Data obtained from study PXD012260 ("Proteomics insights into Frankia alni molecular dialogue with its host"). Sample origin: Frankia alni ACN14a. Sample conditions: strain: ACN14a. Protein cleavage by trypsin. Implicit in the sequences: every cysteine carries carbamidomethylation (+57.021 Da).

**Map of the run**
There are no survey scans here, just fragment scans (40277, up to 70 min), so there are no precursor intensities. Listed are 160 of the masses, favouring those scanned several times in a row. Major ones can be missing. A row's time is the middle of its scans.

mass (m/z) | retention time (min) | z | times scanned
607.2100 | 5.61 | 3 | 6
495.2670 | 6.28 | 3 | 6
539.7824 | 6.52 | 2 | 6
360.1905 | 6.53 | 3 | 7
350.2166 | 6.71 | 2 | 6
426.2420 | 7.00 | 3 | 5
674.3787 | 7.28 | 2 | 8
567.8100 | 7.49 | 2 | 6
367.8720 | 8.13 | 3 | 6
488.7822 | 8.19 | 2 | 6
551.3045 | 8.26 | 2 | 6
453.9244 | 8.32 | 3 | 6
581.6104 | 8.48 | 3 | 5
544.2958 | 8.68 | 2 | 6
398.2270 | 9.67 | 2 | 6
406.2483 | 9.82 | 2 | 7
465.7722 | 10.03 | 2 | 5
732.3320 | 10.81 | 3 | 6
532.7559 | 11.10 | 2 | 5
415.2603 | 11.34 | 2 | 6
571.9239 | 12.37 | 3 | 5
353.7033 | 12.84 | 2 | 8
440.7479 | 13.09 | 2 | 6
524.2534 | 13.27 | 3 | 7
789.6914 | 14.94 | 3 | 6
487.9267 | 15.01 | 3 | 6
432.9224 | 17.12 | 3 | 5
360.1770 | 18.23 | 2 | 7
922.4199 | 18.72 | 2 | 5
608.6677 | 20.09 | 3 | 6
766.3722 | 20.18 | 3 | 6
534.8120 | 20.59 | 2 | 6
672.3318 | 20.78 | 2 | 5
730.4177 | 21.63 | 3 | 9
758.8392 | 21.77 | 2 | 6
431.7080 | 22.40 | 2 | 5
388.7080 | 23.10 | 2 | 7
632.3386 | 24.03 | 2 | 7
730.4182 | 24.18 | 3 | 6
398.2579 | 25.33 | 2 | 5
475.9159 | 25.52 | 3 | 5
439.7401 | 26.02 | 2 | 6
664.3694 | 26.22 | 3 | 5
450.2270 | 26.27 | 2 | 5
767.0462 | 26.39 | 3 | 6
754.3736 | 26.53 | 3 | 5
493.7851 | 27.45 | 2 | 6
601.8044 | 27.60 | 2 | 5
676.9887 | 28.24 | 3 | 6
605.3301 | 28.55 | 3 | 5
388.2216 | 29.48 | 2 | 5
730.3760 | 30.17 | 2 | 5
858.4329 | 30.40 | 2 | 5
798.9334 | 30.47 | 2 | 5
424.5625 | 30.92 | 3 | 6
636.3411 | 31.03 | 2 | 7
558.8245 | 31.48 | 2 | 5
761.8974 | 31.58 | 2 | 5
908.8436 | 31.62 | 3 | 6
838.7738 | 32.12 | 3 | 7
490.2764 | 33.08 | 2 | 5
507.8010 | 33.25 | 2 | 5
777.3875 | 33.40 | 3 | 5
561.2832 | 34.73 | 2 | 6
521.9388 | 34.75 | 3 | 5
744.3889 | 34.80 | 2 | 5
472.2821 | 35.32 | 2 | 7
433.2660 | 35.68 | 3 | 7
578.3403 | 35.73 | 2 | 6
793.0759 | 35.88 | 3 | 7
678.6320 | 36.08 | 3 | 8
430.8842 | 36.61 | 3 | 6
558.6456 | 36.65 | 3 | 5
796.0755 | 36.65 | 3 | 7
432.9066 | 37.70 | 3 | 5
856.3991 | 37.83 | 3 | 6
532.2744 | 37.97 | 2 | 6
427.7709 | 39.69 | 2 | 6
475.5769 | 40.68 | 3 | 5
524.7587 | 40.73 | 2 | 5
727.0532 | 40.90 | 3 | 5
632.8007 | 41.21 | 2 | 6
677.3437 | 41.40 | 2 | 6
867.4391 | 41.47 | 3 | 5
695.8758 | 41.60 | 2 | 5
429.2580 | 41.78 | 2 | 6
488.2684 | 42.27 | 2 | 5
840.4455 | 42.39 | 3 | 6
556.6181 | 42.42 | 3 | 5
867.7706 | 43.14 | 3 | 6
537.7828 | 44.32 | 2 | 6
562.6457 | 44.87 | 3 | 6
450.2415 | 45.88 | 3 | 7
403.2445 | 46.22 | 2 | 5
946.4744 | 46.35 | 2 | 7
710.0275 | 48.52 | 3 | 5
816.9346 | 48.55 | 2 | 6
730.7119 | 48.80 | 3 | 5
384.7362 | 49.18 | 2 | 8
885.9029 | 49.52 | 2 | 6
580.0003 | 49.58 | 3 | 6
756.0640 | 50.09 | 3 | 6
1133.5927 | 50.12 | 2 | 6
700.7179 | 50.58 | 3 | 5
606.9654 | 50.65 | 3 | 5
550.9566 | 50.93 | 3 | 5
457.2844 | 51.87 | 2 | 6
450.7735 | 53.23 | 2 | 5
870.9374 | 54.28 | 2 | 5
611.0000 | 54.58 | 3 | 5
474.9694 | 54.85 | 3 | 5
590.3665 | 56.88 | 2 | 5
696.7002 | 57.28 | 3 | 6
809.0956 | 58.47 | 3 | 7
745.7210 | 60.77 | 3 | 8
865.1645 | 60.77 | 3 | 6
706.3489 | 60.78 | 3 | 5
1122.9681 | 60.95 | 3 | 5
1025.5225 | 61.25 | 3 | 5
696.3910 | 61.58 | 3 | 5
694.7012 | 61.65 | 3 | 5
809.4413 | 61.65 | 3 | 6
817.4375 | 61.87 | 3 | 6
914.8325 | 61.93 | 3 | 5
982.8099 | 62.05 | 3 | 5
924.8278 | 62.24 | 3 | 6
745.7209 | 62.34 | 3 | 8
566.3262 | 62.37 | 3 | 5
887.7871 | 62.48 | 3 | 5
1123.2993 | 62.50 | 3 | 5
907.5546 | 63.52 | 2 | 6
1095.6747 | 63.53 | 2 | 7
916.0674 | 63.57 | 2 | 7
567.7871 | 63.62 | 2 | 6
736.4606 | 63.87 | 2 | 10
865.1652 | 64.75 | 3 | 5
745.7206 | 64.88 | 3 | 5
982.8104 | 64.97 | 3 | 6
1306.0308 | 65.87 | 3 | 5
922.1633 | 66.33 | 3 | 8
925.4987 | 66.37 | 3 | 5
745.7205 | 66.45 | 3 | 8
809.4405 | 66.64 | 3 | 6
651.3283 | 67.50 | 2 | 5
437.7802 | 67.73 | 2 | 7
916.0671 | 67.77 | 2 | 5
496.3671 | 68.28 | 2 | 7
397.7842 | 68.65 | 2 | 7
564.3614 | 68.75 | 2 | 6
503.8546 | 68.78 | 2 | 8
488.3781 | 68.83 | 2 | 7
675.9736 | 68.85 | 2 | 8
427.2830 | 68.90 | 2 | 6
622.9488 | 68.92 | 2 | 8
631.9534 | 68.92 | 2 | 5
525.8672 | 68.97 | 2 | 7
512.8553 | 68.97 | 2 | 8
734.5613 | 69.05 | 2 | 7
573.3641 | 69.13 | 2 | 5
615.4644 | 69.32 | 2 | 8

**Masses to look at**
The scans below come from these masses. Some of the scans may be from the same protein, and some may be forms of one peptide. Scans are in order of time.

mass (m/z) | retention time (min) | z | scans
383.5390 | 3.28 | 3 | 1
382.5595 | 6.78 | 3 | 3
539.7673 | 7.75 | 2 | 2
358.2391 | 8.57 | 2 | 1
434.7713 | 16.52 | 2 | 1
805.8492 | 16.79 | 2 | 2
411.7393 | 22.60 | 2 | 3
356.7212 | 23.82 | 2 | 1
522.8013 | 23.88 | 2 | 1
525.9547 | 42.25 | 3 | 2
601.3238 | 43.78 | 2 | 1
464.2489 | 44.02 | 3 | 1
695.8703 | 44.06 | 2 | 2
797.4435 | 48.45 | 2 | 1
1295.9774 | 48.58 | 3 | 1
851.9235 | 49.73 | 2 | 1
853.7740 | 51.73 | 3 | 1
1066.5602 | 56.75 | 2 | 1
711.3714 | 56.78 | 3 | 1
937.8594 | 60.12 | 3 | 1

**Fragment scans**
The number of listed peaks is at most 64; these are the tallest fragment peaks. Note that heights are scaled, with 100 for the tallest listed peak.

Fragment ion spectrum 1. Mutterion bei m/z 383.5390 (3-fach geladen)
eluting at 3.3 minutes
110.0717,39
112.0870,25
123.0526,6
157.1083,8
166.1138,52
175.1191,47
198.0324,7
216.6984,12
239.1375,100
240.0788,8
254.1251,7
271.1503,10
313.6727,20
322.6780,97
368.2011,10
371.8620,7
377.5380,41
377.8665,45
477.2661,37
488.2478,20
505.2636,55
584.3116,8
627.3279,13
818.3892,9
Annotation: 175.1191 (y1 +R); 166.1138 (y2++ +R); 322.6780 (y5++ +PTD); 271.1503 (b2 +RN); 368.2011 (b3 +P); 505.2636 (b4 +H); 818.3892 (b7 +PTD); 157.1083 (y1-H2O); 313.6727 (y5-H2O++); 254.1251 (b2-NH3); 584.3116 (b5-H2O); 477.2661 (a4); 377.5380 (parent-H2O+++); 377.8665 (parent-NH3+++); 110.0717 (immonium H); 112.0870 (immonium R-NH3)
Sequence: RNPHPTDRR [almost certain]
Protein: MarR-family transcriptional regulator (FRAAL5864, Q0RDH3)

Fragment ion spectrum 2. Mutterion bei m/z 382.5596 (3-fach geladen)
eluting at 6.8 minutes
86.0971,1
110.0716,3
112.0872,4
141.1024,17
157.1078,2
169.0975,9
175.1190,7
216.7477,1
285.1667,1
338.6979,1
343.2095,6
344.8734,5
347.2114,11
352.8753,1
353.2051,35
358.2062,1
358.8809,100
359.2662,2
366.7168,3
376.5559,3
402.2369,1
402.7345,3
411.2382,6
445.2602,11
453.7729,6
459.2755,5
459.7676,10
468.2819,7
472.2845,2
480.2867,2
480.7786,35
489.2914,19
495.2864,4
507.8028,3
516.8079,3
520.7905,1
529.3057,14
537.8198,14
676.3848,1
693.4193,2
Annotation: 175.1190 (y1 +R); 353.2051 (y7++); 495.2864 (y10++ +GAR); 285.1667 (b3 +RGA); 157.1078 (y1-H2O); 376.5559 (parent-H2O+++); 86.0971 (immonium L/I); 112.0872 (immonium R-NH3)
Sequence: RGARLAGAFAR [about even]
Protein: Short-chain-fatty-acid--CoA ligase (Acyl-CoA synthetase anaerobic) (fadK, Q0RL18), if the peptide is right

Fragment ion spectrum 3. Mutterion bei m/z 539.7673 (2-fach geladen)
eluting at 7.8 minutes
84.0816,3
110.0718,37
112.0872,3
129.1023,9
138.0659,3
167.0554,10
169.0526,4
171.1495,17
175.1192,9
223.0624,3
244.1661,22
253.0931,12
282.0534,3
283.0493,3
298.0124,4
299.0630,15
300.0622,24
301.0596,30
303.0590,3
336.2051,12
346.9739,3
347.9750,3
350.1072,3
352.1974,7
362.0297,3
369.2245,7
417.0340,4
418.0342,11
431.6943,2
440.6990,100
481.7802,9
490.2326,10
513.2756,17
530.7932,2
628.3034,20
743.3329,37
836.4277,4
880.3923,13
Annotation: 175.1192 (y1 +R); 369.2245 (y3 +PP); 513.2756 (y5 +GS); 628.3034 (y6 +D); 743.3329 (y7 +D); 880.3923 (y8 +H); 440.6990 (y8++); 490.2326 (y9++ +V); 336.2051 (b3 +VVH); 352.1974 (y3-NH3); 431.6943 (y8-H2O++); 171.1495 (a2); 253.0931 (internal-HD); 110.0718 (immonium H); 112.0872 (immonium R-NH3)
Sequence: VVHDDGSPPR [almost certain]
Protein: Uncharacterized protein (FRAAL4190, Q0RI40)

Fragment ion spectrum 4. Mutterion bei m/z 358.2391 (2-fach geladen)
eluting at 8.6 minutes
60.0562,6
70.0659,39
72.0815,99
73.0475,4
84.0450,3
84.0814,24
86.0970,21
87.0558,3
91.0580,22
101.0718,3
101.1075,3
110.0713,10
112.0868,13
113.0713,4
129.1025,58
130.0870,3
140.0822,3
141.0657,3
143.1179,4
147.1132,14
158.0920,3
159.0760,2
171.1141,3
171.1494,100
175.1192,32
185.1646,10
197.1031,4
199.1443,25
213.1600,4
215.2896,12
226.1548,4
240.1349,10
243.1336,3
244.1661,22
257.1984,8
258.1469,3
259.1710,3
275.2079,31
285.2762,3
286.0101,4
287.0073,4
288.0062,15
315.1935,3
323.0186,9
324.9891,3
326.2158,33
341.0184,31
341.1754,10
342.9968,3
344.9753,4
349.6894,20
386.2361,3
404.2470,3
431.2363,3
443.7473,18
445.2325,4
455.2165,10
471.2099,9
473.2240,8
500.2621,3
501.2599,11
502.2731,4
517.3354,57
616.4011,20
Annotation: no ion series assigned
Sequence: unknown

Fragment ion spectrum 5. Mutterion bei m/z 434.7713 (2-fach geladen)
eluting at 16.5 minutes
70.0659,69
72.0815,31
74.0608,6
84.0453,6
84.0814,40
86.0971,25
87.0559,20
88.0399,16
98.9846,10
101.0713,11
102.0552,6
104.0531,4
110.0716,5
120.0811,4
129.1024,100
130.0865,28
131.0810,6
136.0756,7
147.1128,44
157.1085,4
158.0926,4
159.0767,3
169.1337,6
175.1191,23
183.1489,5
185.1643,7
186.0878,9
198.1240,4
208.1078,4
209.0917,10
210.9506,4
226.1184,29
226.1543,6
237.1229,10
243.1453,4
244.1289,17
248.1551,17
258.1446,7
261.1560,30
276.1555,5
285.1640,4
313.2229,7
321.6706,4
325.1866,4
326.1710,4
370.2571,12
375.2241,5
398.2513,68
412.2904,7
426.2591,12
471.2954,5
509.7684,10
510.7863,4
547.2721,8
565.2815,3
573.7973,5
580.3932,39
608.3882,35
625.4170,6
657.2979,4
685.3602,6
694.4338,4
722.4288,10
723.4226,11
Annotation: 147.1128 (y1 +K); 261.1560 (y2 +N); 471.2954 (y4 +PL); 285.1640 (b3 +RGA); 398.2513 (b4 +L); 248.1551 (b5++ +P); 608.3882 (b6 +L); 722.4288 (b7 +N); 129.1024 (y1-H2O); 130.0865 (y1-NH3); 243.1453 (y2-H2O); 244.1289 (y2-NH3); 370.2571 (a4); 580.3932 (a6); 694.4338 (a7); 426.2591 (parent-NH3++); 325.1866 (internal-PLN); 70.0659 (immonium P); 84.0814 (immonium K-NH3); 86.0971 (immonium L/I); 87.0559 (immonium N)
Sequence: RGALPLNK [almost certain]
Protein: MarR-family transcriptional regulator (FRAAL5864, Q0RDH3)

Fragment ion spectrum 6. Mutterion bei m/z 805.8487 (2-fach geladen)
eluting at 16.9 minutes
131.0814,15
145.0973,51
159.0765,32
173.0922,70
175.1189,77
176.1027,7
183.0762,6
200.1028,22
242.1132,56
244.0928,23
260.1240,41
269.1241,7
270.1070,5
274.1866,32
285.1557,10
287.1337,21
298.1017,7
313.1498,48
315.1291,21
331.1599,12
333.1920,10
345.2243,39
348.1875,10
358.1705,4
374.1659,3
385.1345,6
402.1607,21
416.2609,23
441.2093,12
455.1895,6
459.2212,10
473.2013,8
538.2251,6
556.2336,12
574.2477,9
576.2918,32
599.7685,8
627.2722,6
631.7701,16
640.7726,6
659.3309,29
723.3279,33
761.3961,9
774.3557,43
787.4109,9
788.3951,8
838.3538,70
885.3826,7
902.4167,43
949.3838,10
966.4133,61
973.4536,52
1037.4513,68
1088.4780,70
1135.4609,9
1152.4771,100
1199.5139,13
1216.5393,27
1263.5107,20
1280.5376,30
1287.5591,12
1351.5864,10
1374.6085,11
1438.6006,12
Annotation: 175.1189 (y1 +R); 274.1866 (y2 +V); 345.2243 (y3 +A); 416.2609 (y4 +A); 576.2918 (y5 +C); 723.3279 (y6 +M[Oxidation]); 838.3538 (y7 +D); 966.4133 (y8 +Q); 1037.4513 (y9 +A); 1152.4771 (y10 +D); 1280.5376 (y11 +Q); 640.7726 (y11++); 1438.6006 (y13 +SA); 173.0922 (b2 +TA); 260.1240 (b3 +S); 331.1599 (b4 +A); 459.2212 (b5 +Q); 574.2477 (b6 +D); 659.3309 (y6-CH4SO); 774.3557 (y7-CH4SO); 902.4167 (y8-CH4SO); 949.3838 (y8-NH3); 973.4536 (y9-CH4SO); 1088.4780 (y10-CH4SO); 1135.4609 (y10-NH3); 1216.5393 (y11-CH4SO); 1263.5107 (y11-NH3); 631.7701 (y11-H2O++); 1374.6085 (y13-CH4SO); 242.1132 (b3-H2O); 313.1498 (b4-H2O); 441.2093 (b5-H2O); 556.2336 (b6-H2O); 627.2722 (b7-H2O); 145.0973 (a2); 131.0814 (internal-AS-CO); 159.0765 (internal-AS); 200.1028 (internal-AQ); 244.0928 (internal-QD); 269.1241 (internal-SAQ-H2O); 287.1337 (internal-SAQ); 315.1291 (internal-AQD); 358.1705 (internal-ASAQ); 402.1607 (internal-SAQD)
Sequence: TASAQDAQDM[Oxidation]CAAVR [almost certain]
Protein: Triosephosphate isomerase (tpiA, Q0RH07)

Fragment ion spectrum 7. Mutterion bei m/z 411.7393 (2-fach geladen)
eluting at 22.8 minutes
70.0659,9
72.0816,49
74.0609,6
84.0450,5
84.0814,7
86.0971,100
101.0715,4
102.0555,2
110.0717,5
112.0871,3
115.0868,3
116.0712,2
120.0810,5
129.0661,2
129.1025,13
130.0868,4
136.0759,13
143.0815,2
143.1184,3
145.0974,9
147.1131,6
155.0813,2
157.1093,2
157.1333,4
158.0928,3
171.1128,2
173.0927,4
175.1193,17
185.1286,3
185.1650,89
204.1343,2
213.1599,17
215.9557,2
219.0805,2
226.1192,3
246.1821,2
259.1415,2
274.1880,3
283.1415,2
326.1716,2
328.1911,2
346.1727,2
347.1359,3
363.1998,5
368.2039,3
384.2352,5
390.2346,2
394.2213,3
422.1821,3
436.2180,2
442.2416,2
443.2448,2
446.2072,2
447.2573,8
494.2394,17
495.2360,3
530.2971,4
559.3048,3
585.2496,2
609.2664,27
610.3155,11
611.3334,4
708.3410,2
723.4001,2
Annotation: 147.1131 (y1 +K); 246.1821 (y2 +V); 390.2346 (y4 +GS); 447.2573 (y5 +G); 610.3155 (y6 +Y); 723.4001 (y7 +L); 213.1599 (b2 +VL); 129.1025 (y1-H2O); 130.0868 (y1-NH3); 185.1650 (a2); 72.0816 (immonium V); 84.0814 (immonium K-NH3); 86.0971 (immonium L/I); 136.0759 (immonium Y)
Sequence: VLYGGSVK [almost certain]
Protein: Triosephosphate isomerase (tpiA, Q0RH07)

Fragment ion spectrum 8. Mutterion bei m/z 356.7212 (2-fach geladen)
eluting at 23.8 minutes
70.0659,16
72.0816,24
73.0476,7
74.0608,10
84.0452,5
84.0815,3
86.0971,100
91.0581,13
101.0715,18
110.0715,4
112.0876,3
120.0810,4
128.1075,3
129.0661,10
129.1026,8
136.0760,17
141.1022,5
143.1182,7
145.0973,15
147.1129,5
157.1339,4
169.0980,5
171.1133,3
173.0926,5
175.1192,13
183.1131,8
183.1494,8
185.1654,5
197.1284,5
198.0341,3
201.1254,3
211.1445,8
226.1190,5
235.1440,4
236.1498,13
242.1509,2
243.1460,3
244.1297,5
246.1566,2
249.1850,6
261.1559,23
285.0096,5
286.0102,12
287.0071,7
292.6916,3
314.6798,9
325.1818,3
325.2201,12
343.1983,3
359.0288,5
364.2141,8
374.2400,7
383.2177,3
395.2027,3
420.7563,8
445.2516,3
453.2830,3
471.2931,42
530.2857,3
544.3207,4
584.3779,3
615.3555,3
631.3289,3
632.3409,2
Relative to scan 5, this peptide measures about 156.10 Da lighter. The peaks in common include scan 5's y1, y2 and y4. Moved by the same mass: that scan's b3 to 129.0661 (b2 here), b4 to 242.1509 (b3 here).
Annotation: 147.1129 (y1 +K); 261.1559 (y2 +N); 374.2400 (y3 +L); 471.2931 (y4 +P); 236.1498 (y4++); 584.3779 (y5 +L); 292.6916 (y5++); 129.0661 (b2 +GA); 242.1509 (b3 +L); 129.1026 (y1-H2O); 243.1460 (y2-H2O); 244.1297 (y2-NH3); 453.2830 (y4-H2O); 101.0715 (a2); 183.1494 (internal-LP-CO); 211.1445 (internal-LP); 70.0659 (immonium P); 84.0815 (immonium K-NH3); 86.0971 (immonium L/I)
Sequence: GALPLNK [almost certain]
Protein: MarR-family transcriptional regulator (FRAAL5864, Q0RDH3)

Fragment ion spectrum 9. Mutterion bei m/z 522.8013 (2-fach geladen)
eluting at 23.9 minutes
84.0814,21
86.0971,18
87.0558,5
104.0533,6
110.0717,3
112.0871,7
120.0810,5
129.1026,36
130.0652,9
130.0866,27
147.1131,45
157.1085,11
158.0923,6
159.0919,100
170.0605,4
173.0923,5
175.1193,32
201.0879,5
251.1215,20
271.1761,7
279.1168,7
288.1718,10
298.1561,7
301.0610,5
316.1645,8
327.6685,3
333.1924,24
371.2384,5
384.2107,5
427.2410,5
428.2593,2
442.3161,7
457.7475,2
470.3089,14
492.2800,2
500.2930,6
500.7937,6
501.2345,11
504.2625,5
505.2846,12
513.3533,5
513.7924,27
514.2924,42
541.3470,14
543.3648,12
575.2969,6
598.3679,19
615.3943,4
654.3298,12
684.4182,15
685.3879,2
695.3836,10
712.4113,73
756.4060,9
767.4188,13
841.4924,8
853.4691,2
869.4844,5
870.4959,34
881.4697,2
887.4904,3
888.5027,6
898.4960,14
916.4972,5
Annotation: 147.1131 (y1 +K); 333.1924 (y2 +W); 504.2625 (y4 +GN); 575.2969 (y5 +A); 888.5027 (y8 +TLV); 371.2384 (b3 +RTL); 470.3089 (b4 +V); 541.3470 (b5 +A); 271.1761 (b5++); 598.3679 (b6 +G); 712.4113 (b7 +N); 898.4960 (b8 +W); 129.1026 (y1-H2O); 130.0866 (y1-NH3); 316.1645 (y2-NH3); 870.4959 (y8-H2O); 695.3836 (b7-NH3); 881.4697 (b8-NH3); 442.3161 (a4); 513.3533 (a5); 684.4182 (a7); 513.7924 (parent-H2O++); 514.2924 (parent-NH3++); 84.0814 (immonium K-NH3); 86.0971 (immonium L/I); 87.0558 (immonium N); 112.0871 (immonium R-NH3); 159.0919 (immonium W)
Sequence: RTLVAGNWK [almost certain]
Protein: Triosephosphate isomerase (tpiA, Q0RH07)
Likely co-fragmented peptide: RAGTDLAALR [z=2] - 175.1193 (y1); 543.3648 (y5); 756.4060 (b8); 869.4844 (b9); 887.4904 (y9)

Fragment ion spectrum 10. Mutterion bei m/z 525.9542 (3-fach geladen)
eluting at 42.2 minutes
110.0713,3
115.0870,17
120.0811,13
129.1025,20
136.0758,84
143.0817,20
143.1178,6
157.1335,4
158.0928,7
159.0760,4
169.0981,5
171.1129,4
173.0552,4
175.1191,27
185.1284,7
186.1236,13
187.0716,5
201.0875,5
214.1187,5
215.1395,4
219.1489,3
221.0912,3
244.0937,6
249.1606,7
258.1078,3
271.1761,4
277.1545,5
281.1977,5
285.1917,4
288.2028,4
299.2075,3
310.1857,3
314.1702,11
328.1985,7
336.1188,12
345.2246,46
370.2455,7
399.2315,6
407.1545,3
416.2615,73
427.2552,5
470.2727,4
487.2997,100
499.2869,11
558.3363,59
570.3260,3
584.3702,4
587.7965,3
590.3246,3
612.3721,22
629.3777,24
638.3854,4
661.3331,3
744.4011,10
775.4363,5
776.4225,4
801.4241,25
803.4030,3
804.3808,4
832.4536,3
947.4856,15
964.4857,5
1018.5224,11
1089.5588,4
Annotation: 175.1191 (y1 +R); 288.2028 (y2 +I); 345.2246 (y3 +G); 416.2615 (y4 +A); 487.2997 (y5 +A); 558.3363 (y6 +A); 629.3777 (y7 +A); 744.4011 (y8 +D); 801.4241 (y9 +G); 964.4857 (y10 +Y); 186.1236 (b2 +GK); 299.2075 (b3 +L); 370.2455 (b4 +A); 499.2869 (b5 +E); 612.3721 (b6 +L); 775.4363 (b7 +Y); 832.4536 (b8 +G); 947.4856 (b9 +D); 1018.5224 (b10 +A); 1089.5588 (b11 +A); 158.0928 (y1-NH3); 271.1761 (y2-NH3); 328.1985 (y3-NH3); 399.2315 (y4-NH3); 470.2727 (y5-NH3); 169.0981 (b2-NH3); 281.1977 (b3-H2O); 115.0870 (internal-AA-CO); 143.0817 (internal-AA); 143.1178 (internal-GI-CO); 157.1335 (internal-LA-CO); 159.0760 (internal-DA-CO); 171.1129 (internal-GI); 173.0552 (internal-GD); 185.1284 (internal-LA); 187.0716 (internal-DA); 201.0875 (internal-AE); 214.1187 (internal-AAA); 221.0912 (internal-YG); 244.0937 (internal-GDA); 249.1606 (internal-LY-CO); 258.1078 (internal-DAA); 277.1545 (internal-LY); 314.1702 (internal-LAE); 336.1188 (internal-YGD); 407.1545 (internal-YGDA); 427.2552 (internal-LAEL); 136.0758 (immonium Y)
Sequence: GKLAELYGDAAAAGIR [almost certain]
Protein: Triosephosphate isomerase (tpiA, Q0RH07)

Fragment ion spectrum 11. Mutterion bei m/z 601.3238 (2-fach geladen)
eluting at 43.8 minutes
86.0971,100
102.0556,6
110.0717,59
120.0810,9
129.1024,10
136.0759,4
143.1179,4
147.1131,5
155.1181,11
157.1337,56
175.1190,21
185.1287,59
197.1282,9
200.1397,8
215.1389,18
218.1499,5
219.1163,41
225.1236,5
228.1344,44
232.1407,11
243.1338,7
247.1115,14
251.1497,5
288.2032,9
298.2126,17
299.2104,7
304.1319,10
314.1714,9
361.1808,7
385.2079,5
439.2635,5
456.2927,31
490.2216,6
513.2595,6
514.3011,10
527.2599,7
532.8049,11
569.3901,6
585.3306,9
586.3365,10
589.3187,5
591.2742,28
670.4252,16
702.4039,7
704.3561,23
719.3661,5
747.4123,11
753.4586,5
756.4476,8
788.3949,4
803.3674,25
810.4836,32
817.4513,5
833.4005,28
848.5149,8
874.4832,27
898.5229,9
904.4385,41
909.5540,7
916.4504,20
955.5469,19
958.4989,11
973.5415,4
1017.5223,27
Annotation: 175.1190 (y1 +R); 232.1407 (y2 +G); 361.1808 (y3 +E); 490.2216 (y4 +E); 591.2742 (y5 +T); 704.3561 (y6 +I); 833.4005 (y7 +E); 904.4385 (y8 +A); 1017.5223 (y9 +L); 185.1287 (b2 +AI); 298.2126 (b3 +L); 157.1337 (a2); 197.1282 (internal-IT-H2O); 215.1389 (internal-IT); 225.1236 (internal-EI-H2O); 243.1338 (internal-EI); 314.1714 (internal-LAE); 86.0971 (immonium L/I); 102.0556 (immonium E)
Sequence: AILAEITEEGR [almost certain]
Protein: MarR-family transcriptional regulator (FRAAL5864, Q0RDH3)

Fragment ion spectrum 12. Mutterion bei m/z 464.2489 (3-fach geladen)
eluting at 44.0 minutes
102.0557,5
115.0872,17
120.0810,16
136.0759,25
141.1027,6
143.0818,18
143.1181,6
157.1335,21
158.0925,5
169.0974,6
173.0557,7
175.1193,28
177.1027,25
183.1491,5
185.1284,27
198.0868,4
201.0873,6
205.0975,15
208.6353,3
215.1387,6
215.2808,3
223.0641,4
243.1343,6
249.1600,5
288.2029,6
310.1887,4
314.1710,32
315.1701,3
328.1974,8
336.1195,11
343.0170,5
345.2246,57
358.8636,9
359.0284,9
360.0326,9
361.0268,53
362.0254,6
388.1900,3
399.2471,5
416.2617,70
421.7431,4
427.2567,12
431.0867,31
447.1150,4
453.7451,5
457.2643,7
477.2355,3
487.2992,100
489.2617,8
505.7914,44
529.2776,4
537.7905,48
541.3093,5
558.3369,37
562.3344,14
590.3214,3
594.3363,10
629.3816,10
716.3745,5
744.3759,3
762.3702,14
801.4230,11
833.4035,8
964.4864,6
Relative to scan 10, this peptide measures about 185.12 Da lighter. The peaks in common include scan 10's y2, y3, y4, y5, y6, y7, y9 and y10. Shifted by that mass: scan 10's b4 to 185.1284 (b2 here), b5 to 314.1710 (b3 here), b6 to 427.2567 (b4 here), b7 to 590.3214 (b5 here), b9 to 762.3702 (b7 here).
Annotation: 175.1193 (y1 +R); 288.2029 (y2 +I); 345.2246 (y3 +G); 416.2617 (y4 +A); 208.6353 (y4++); 487.2992 (y5 +A); 558.3369 (y6 +A); 629.3816 (y7 +A); 801.4230 (y9 +GD); 964.4864 (y10 +Y); 185.1284 (b2 +LA); 314.1710 (b3 +E); 427.2567 (b4 +L); 590.3214 (b5 +Y); 762.3702 (b7 +GD); 833.4035 (b8 +A); 158.0925 (y1-NH3); 328.1974 (y3-NH3); 541.3093 (y6-NH3); 157.1335 (a2); 115.0872 (internal-AA-CO); 143.0818 (internal-AA); 173.0557 (internal-GD); 201.0873 (internal-AE); 215.1387 (internal-EL-CO); 243.1343 (internal-EL); 336.1195 (internal-YGD); 477.2355 (internal-AELY); 102.0557 (immonium E); 136.0759 (immonium Y)
Sequence: LAELYGDAAAAGIR [almost certain]
Protein: Triosephosphate isomerase (tpiA, Q0RH07)

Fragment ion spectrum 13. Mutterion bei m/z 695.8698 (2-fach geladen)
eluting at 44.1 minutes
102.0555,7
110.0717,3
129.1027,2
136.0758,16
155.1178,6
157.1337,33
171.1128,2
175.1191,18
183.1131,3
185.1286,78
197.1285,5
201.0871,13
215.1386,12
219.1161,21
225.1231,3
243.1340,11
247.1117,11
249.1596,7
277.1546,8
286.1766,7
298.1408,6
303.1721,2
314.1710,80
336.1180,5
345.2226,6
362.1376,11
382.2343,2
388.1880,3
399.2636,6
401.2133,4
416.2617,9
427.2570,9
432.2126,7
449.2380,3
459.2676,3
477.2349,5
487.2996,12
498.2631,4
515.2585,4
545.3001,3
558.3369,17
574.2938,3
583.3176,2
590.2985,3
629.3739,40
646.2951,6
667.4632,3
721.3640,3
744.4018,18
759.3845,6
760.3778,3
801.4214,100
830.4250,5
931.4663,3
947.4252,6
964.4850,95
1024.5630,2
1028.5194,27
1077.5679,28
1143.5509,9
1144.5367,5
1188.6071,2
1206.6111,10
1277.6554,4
Same neutral mass as scan 12, at another charge and at about the same time. Recurring here: that scan's y1, y3, y4, y5, y6, y7, y9 and y10.
Annotation: 175.1191 (y1 +R); 345.2226 (y3 +GI); 416.2617 (y4 +A); 487.2996 (y5 +A); 558.3369 (y6 +A); 629.3739 (y7 +A); 744.4018 (y8 +D); 801.4214 (y9 +G); 401.2133 (y9++); 964.4850 (y10 +Y); 1077.5679 (y11 +L); 1206.6111 (y12 +E); 1277.6554 (y13 +A); 185.1286 (b2 +LA); 314.1710 (b3 +E); 427.2570 (b4 +L); 1188.6071 (y12-H2O); 157.1337 (a2); 286.1766 (a3); 399.2636 (a4); 171.1128 (internal-GI); 201.0871 (internal-AE); 215.1386 (internal-EL-CO); 225.1231 (internal-EL-H2O); 243.1340 (internal-EL); 249.1596 (internal-LY-CO); 277.1546 (internal-LY); 336.1180 (internal-YGD); 477.2349 (internal-AELY); 102.0555 (immonium E); 136.0758 (immonium Y)
Sequence: LAELYGDAAAAGIR [almost certain]
Protein: Triosephosphate isomerase (tpiA, Q0RH07)
Likely co-fragmented peptide: M[Oxidation]VDPTALMNPER [z=2] - 247.1117 (b2); 362.1376 (b3); 515.2585 (y4); 646.2951 (y5); 759.3845 (y6); 830.4250 (y7); 931.4663 (y8); 1028.5194 (y9); 1143.5509 (y10)

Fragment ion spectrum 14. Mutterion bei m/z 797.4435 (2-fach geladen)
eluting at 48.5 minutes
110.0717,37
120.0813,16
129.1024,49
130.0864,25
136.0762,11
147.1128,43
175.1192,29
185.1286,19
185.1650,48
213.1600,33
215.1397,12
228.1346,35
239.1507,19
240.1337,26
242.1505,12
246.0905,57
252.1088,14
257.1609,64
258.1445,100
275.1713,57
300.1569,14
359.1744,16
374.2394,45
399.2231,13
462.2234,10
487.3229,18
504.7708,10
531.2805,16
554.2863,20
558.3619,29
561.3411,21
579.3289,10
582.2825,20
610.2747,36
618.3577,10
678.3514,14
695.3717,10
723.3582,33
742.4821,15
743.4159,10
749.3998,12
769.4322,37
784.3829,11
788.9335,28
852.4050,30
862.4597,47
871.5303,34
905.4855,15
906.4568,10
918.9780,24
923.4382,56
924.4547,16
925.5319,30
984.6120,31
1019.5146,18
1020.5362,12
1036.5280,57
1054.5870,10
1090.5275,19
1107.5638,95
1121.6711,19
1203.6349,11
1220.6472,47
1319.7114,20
Annotation: 147.1128 (y1 +K); 275.1713 (y2 +Q); 374.2394 (y3 +V); 487.3229 (y4 +L); 558.3619 (y5 +A); 742.4821 (y7 +AI); 871.5303 (y8 +E); 984.6120 (y9 +L); 1121.6711 (y10 +H); 561.3411 (y10++); 618.3577 (y11++ +N); 246.0905 (b2 +MN); 359.1744 (b3 +L); 610.2747 (b5 +NH); 723.3582 (b6 +L); 852.4050 (b7 +E); 923.4382 (b8 +A); 462.2234 (b8++); 1036.5280 (b9 +I); 1107.5638 (b10 +A); 554.2863 (b10++); 1220.6472 (b11 +L); 1319.7114 (b12 +V); 129.1024 (y1-H2O); 130.0864 (y1-NH3); 257.1609 (y2-H2O); 258.1445 (y2-NH3); 1090.5275 (b10-NH3); 582.2825 (a5); 788.9335 (parent-NH3++); 185.1286 (internal-AI); 185.1650 (internal-LV-CO); 213.1600 (internal-LV); 228.1346 (internal-NL); 252.1088 (internal-NH); 110.0717 (immonium H)
Sequence: MNLNHLEAIALVQK [almost certain]
Protein: Triosephosphate isomerase (tpiA, Q0RH07)

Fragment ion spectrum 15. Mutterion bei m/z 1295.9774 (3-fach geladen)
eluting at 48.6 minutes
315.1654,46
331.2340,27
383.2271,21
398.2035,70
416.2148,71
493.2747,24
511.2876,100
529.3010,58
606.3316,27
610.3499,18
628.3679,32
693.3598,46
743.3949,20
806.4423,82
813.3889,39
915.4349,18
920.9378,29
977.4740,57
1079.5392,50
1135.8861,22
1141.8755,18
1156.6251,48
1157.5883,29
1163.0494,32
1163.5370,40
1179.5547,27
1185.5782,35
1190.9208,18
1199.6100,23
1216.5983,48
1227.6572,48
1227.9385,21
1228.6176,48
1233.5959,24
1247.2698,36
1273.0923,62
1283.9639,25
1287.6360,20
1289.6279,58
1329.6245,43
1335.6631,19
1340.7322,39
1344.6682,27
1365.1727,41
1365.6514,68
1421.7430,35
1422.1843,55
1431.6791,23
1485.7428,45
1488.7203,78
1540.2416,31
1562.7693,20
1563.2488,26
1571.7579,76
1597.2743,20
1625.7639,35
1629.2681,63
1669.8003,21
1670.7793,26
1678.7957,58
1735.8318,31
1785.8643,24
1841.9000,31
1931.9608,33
Annotation: 331.2340 (y3 +LAK); 606.3316 (y6 +GSM); 693.3598 (y7 +S); 806.4423 (y8 +I); 1079.5392 (y11 +TGD); 1216.5983 (y12 +H); 1287.6360 (y13 +A); 1344.6682 (y14 +G); 1431.6791 (y15 +S); 1488.7203 (y16 +G); 1625.7639 (y17 +H); 813.3889 (y17++); 920.9378 (y19++ +SQ); 977.4740 (y20++ +L); 1163.0494 (y24++); 1273.0923 (y26++ +GY); 1329.6245 (y27++ +L); 1365.1727 (y28++ +A); 1485.7428 (y30++ +KL); 1571.7579 (y32++ +GD); 1629.2681 (y33++ +D); 1678.7957 (y34++ +V); 1785.8643 (y36++ +TL); 1190.9208 (y36+++); 315.1654 (b3 +SVQ); 416.2148 (b4 +T); 529.3010 (b5 +L); 628.3679 (b6 +V); 743.3949 (b7 +D); 915.4349 (b9 +GD); 1156.6251 (b11 +KL); 1227.6572 (b12 +A); 1340.7322 (b13 +L); 1931.9608 (b19); 1540.2416 (b31++); 1735.8318 (y18-H2O); 1562.7693 (y32-H2O++); 1563.2488 (y32-NH3++); 1669.8003 (y34-H2O++); 398.2035 (b4-H2O); 511.2876 (b5-H2O); 610.3499 (b6-H2O); 1289.6279 (parent-H2O+++)
Sequence: SVQTLVDGDKLALGYGAQDLSQHGSGAHTGDISGSMLAK picked at isotope +1 [almost certain]
Protein: Triosephosphate isomerase (tpiA, Q0RH07)

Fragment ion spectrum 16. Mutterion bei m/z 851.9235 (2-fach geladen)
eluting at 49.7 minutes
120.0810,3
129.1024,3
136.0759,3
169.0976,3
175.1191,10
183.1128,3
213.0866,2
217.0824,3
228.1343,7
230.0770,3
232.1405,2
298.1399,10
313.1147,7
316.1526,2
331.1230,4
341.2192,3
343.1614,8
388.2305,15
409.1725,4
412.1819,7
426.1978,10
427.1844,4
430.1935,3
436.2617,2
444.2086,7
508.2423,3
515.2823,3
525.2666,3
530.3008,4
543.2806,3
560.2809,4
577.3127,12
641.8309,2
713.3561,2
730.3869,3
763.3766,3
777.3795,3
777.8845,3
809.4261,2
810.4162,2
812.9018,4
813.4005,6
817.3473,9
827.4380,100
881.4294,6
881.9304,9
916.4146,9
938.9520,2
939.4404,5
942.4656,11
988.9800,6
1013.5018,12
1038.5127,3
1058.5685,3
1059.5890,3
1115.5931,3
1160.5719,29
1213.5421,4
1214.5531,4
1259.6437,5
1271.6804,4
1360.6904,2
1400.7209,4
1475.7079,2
Annotation: 175.1191 (y1 +R); 388.2305 (y4 +GGV); 560.2809 (y6 +GD); 730.3869 (y8 +GL); 827.4380 (y9 +P); 942.4656 (y10 +D); 1013.5018 (y11 +A); 1160.5719 (y12 +F); 1259.6437 (y13 +V); 1360.6904 (y14 +T); 1475.7079 (y15 +D); 228.1343 (b2 +LN); 343.1614 (b3 +D); 444.2086 (b4 +T); 543.2806 (b5 +V); 713.3561 (y8-NH3); 809.4261 (y9-H2O); 810.4162 (y9-NH3); 426.1978 (b4-H2O); 427.1844 (b4-NH3); 525.2666 (b5-H2O); 515.2823 (a5); 213.0866 (internal-DP); 217.0824 (internal-DT); 230.0770 (internal-ND); 298.1399 (internal-DTV-H2O); 313.1147 (internal-NDT-H2O); 316.1526 (internal-DTV); 331.1230 (internal-NDT); 430.1935 (internal-NDTV); 120.0810 (immonium F)
Sequence: LNDTVFADPGLGDGGVR [almost certain]
Protein: MarR-family transcriptional regulator (FRAAL5864, Q0RDH3)

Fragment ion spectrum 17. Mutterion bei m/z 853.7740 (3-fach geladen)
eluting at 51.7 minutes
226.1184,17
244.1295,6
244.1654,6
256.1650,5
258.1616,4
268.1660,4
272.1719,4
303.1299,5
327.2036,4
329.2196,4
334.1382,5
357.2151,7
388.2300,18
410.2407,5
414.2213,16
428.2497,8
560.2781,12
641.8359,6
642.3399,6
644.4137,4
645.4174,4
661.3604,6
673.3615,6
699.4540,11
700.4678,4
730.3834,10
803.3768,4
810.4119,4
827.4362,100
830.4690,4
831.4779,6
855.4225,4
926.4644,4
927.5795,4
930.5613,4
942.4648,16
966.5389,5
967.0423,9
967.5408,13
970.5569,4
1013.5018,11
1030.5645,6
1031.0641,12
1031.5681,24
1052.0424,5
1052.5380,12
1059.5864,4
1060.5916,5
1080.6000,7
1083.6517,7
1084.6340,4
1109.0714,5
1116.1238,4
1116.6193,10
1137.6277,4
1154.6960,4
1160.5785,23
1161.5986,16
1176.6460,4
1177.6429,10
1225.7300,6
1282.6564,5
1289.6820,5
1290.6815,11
Compared with scan 16, this peptide measures about 856.47 Da heavier. Recurring here: scan 16's y4, y6, y8, y9, y10, y11 and y12.
Annotation: 388.2300 (y4); 560.2781 (y6 +GD); 673.3615 (y7 +L); 730.3834 (y8 +G); 827.4362 (y9 +P); 414.2213 (y9++); 942.4648 (y10 +D); 1013.5018 (y11 +A); 1160.5785 (y12 +F); 244.1295 (b3 +ATA); 357.2151 (b4 +L); 428.2497 (b5 +A); 970.5569 (b10); 810.4119 (y9-NH3); 226.1184 (b3-H2O); 410.2407 (b5-H2O); 1282.6564 (b13-H2O); 641.8359 (b13-H2O++); 329.2196 (a4); 256.1650 (internal-ALA); 268.1660 (internal-PGL); 327.2036 (internal-ALAA); 334.1382 (internal-FAD); 642.3399 (b13-H2O++ 13C)
Sequence: ATALAATEKLNDTVFADPGLGDGGVR [highly likely]
Protein: MarR-family transcriptional regulator (FRAAL5864, Q0RDH3)

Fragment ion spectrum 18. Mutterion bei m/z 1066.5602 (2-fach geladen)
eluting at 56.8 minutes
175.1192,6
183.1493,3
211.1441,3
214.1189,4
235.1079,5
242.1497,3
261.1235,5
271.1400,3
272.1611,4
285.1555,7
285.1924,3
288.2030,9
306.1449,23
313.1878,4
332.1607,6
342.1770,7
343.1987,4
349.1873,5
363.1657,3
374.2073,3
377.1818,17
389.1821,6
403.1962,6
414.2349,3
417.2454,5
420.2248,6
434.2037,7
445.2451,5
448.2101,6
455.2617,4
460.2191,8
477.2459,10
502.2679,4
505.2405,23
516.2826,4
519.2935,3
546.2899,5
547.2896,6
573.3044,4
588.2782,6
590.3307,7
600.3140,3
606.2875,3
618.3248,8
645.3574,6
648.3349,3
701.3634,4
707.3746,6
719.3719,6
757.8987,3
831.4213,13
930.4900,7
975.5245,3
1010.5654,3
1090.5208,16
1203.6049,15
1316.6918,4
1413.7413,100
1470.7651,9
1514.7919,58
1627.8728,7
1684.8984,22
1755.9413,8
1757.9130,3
Annotation: 175.1192 (y1 +R); 288.2030 (y2 +I); 417.2454 (y3 +E); 546.2899 (y4 +E); 645.3574 (y5 +V); 831.4213 (y7 +GE); 930.4900 (y8 +V); 1090.5208 (y9 +C); 1203.6049 (y10 +L); 1316.6918 (y11 +I); 1413.7413 (y12 +P); 707.3746 (y12++); 1514.7919 (y13 +T); 757.8987 (y13++); 1627.8728 (y14 +I); 1684.8984 (y15 +G); 1755.9413 (y16 +A); 306.1449 (b3 +AAY); 377.1818 (b4 +A); 505.2405 (b6 +AG); 618.3248 (b7 +I); 719.3719 (b8 +T); 600.3140 (b7-H2O); 701.3634 (b8-H2O); 349.1873 (a4); 477.2459 (a6); 590.3307 (a7); 183.1493 (internal-PI-CO); 211.1441 (internal-PI); 235.1079 (internal-AY); 242.1497 (internal-AGI); 272.1611 (internal-GIT); 313.1878 (internal-AAGI); 343.1987 (internal-AGIT); 363.1657 (internal-YAAG)
Sequence: AAYAAGITPILCVGEVEEIR [almost certain]
Protein: Triosephosphate isomerase (tpiA, Q0RH07)

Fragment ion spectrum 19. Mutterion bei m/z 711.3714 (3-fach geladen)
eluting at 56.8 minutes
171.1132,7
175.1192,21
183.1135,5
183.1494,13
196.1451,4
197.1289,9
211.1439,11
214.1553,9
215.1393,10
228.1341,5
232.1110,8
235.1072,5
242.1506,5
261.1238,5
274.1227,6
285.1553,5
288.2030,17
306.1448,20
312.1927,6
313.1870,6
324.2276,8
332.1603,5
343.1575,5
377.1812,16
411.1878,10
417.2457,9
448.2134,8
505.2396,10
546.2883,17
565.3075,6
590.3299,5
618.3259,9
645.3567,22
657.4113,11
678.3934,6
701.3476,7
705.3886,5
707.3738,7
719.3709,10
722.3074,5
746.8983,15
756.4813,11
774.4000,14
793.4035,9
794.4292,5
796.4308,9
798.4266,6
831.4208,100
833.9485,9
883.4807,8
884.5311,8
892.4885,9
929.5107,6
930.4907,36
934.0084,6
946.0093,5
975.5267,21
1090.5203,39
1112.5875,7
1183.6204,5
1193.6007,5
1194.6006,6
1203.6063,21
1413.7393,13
The same neutral mass as scan 18, in a different charge state and at about the same time. The peaks in common include scan 18's y4, y5, y7, y8, y9, y10, y12 and y12++.
Annotation: 175.1192 (y1 +R); 288.2030 (y2 +I); 417.2457 (y3 +E); 546.2883 (y4 +E); 645.3567 (y5 +V); 774.4000 (y6 +E); 831.4208 (y7 +G); 930.4907 (y8 +V); 1090.5203 (y9 +C); 1203.6063 (y10 +L); 1413.7393 (y12 +PI); 707.3738 (y12++); 306.1448 (b3 +AAY); 377.1812 (b4 +A); 505.2396 (b6 +AG); 618.3259 (b7 +I); 719.3709 (b8 +T); 929.5107 (b10 +PI); 833.9485 (y15-H2O++); 590.3299 (a7); 171.1132 (internal-GI); 183.1494 (internal-PI-CO); 197.1289 (internal-IT-H2O); 211.1439 (internal-PI); 215.1393 (internal-IT); 235.1072 (internal-AY); 242.1506 (internal-AGI); 274.1227 (internal-LC); 312.1927 (internal-ITP); 313.1870 (internal-AAGI); 324.2276 (internal-PIL)
Sequence: AAYAAGITPILCVGEVEEIR [almost certain]
Protein: Triosephosphate isomerase (tpiA, Q0RH07)

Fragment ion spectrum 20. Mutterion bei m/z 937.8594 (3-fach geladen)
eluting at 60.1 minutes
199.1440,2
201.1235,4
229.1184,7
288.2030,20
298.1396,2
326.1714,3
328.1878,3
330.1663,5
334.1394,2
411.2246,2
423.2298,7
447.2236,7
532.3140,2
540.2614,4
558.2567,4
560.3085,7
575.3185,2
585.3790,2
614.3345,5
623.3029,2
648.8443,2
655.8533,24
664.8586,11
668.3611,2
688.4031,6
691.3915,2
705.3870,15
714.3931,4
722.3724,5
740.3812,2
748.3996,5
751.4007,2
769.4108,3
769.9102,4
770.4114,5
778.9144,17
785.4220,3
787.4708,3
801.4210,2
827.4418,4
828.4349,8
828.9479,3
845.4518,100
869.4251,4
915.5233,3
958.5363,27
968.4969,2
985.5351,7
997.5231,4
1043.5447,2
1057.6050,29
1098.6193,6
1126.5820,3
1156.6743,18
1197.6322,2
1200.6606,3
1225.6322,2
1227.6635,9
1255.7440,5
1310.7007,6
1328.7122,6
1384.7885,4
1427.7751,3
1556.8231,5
Annotation: 288.2030 (y2 +LR); 748.3996 (y6); 845.4518 (y7 +P); 423.2298 (y7++); 958.5363 (y8 +I); 1057.6050 (y9 +V); 1156.6743 (y10 +V); 1255.7440 (y11 +V); 1384.7885 (y12 +E); 447.2236 (b4); 560.3085 (b5 +L); 688.4031 (b6 +K); 985.5351 (b9 +PAE); 1098.6193 (b10 +L); 1227.6635 (b11 +E); 614.3345 (b11++); 1328.7122 (b12 +T); 664.8586 (b12++); 1427.7751 (b13 +V); 714.3931 (b13++); 1556.8231 (b14 +E); 778.9144 (b14++); 827.4418 (y7-H2O); 1310.7007 (b12-H2O); 655.8533 (b12-H2O++); 705.3870 (b13-H2O++); 769.9102 (b14-H2O++); 532.3140 (a5); 199.1440 (internal-VV); 201.1235 (internal-TV); 229.1184 (internal-DL); 298.1396 (internal-PAE); 328.1878 (internal-VEV); 330.1663 (internal-ETV); 334.1394 (internal-AFD); 411.2246 (internal-PAEL); 558.2567 (internal-PPFTD); 770.4114 (b14-H2O++ 13C)
Sequence: IAFDLKPAELETVEVVVIPPFTDLR [almost certain]
Protein: Triosephosphate isomerase (tpiA, Q0RH07)

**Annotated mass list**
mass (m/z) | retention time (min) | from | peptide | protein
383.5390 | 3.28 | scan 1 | RNPHPTDRR | MarR-family transcriptional regulator (Q0RDH3)
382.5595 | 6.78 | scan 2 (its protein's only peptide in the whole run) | RGARLAGAFAR (only a guess) | fadK, if the peptide is right (rests on one peptide)
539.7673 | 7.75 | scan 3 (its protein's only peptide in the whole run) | VVHDDGSPPR | Uncharacterized protein (Q0RI40) (rests on one peptide)
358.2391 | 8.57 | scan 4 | unlabelled | -
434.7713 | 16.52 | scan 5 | RGALPLNK | MarR-family transcriptional regulator (Q0RDH3)
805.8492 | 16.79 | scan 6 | TASAQDAQDM[Oxidation]CAAVR | tpiA
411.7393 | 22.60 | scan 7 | VLYGGSVK | tpiA
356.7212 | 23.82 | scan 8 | GALPLNK | MarR-family transcriptional regulator (Q0RDH3)
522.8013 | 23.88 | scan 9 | RTLVAGNWK | tpiA
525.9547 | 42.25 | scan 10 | GKLAELYGDAAAAGIR | tpiA
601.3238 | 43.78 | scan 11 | AILAEITEEGR | MarR-family transcriptional regulator (Q0RDH3)
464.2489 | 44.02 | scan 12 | LAELYGDAAAAGIR | tpiA
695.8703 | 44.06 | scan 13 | LAELYGDAAAAGIR | tpiA
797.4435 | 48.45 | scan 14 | MNLNHLEAIALVQK | tpiA
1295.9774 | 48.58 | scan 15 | SVQTLVDGDKLALGYGAQDLSQHGSGAHTGDISGSMLAK picked at isotope +1 | tpiA
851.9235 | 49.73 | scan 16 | LNDTVFADPGLGDGGVR | MarR-family transcriptional regulator (Q0RDH3)
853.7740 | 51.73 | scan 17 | ATALAATEKLNDTVFADPGLGDGGVR | MarR-family transcriptional regulator (Q0RDH3)
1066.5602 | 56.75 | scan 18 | AAYAAGITPILCVGEVEEIR | tpiA
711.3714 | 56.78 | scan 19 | AAYAAGITPILCVGEVEEIR | tpiA
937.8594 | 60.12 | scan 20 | IAFDLKPAELETVEVVVIPPFTDLR | tpiA

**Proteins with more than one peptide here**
- Scans 1, 5, 8, 11, 16 and 17: 6 peptides of MarR-family transcriptional regulator (FRAAL5864, Q0RDH3). These scans cover residues 73-80 and 107-152 of its 168 residues.
- Scans 6, 7, 9, 10, 12, 13, 14, 15, 18, 19 and 20: 9 peptides of Triosephosphate isomerase (tpiA, Q0RH07). These scans cover residues 30-116, 146-165 and 208-246 of its 284 residues.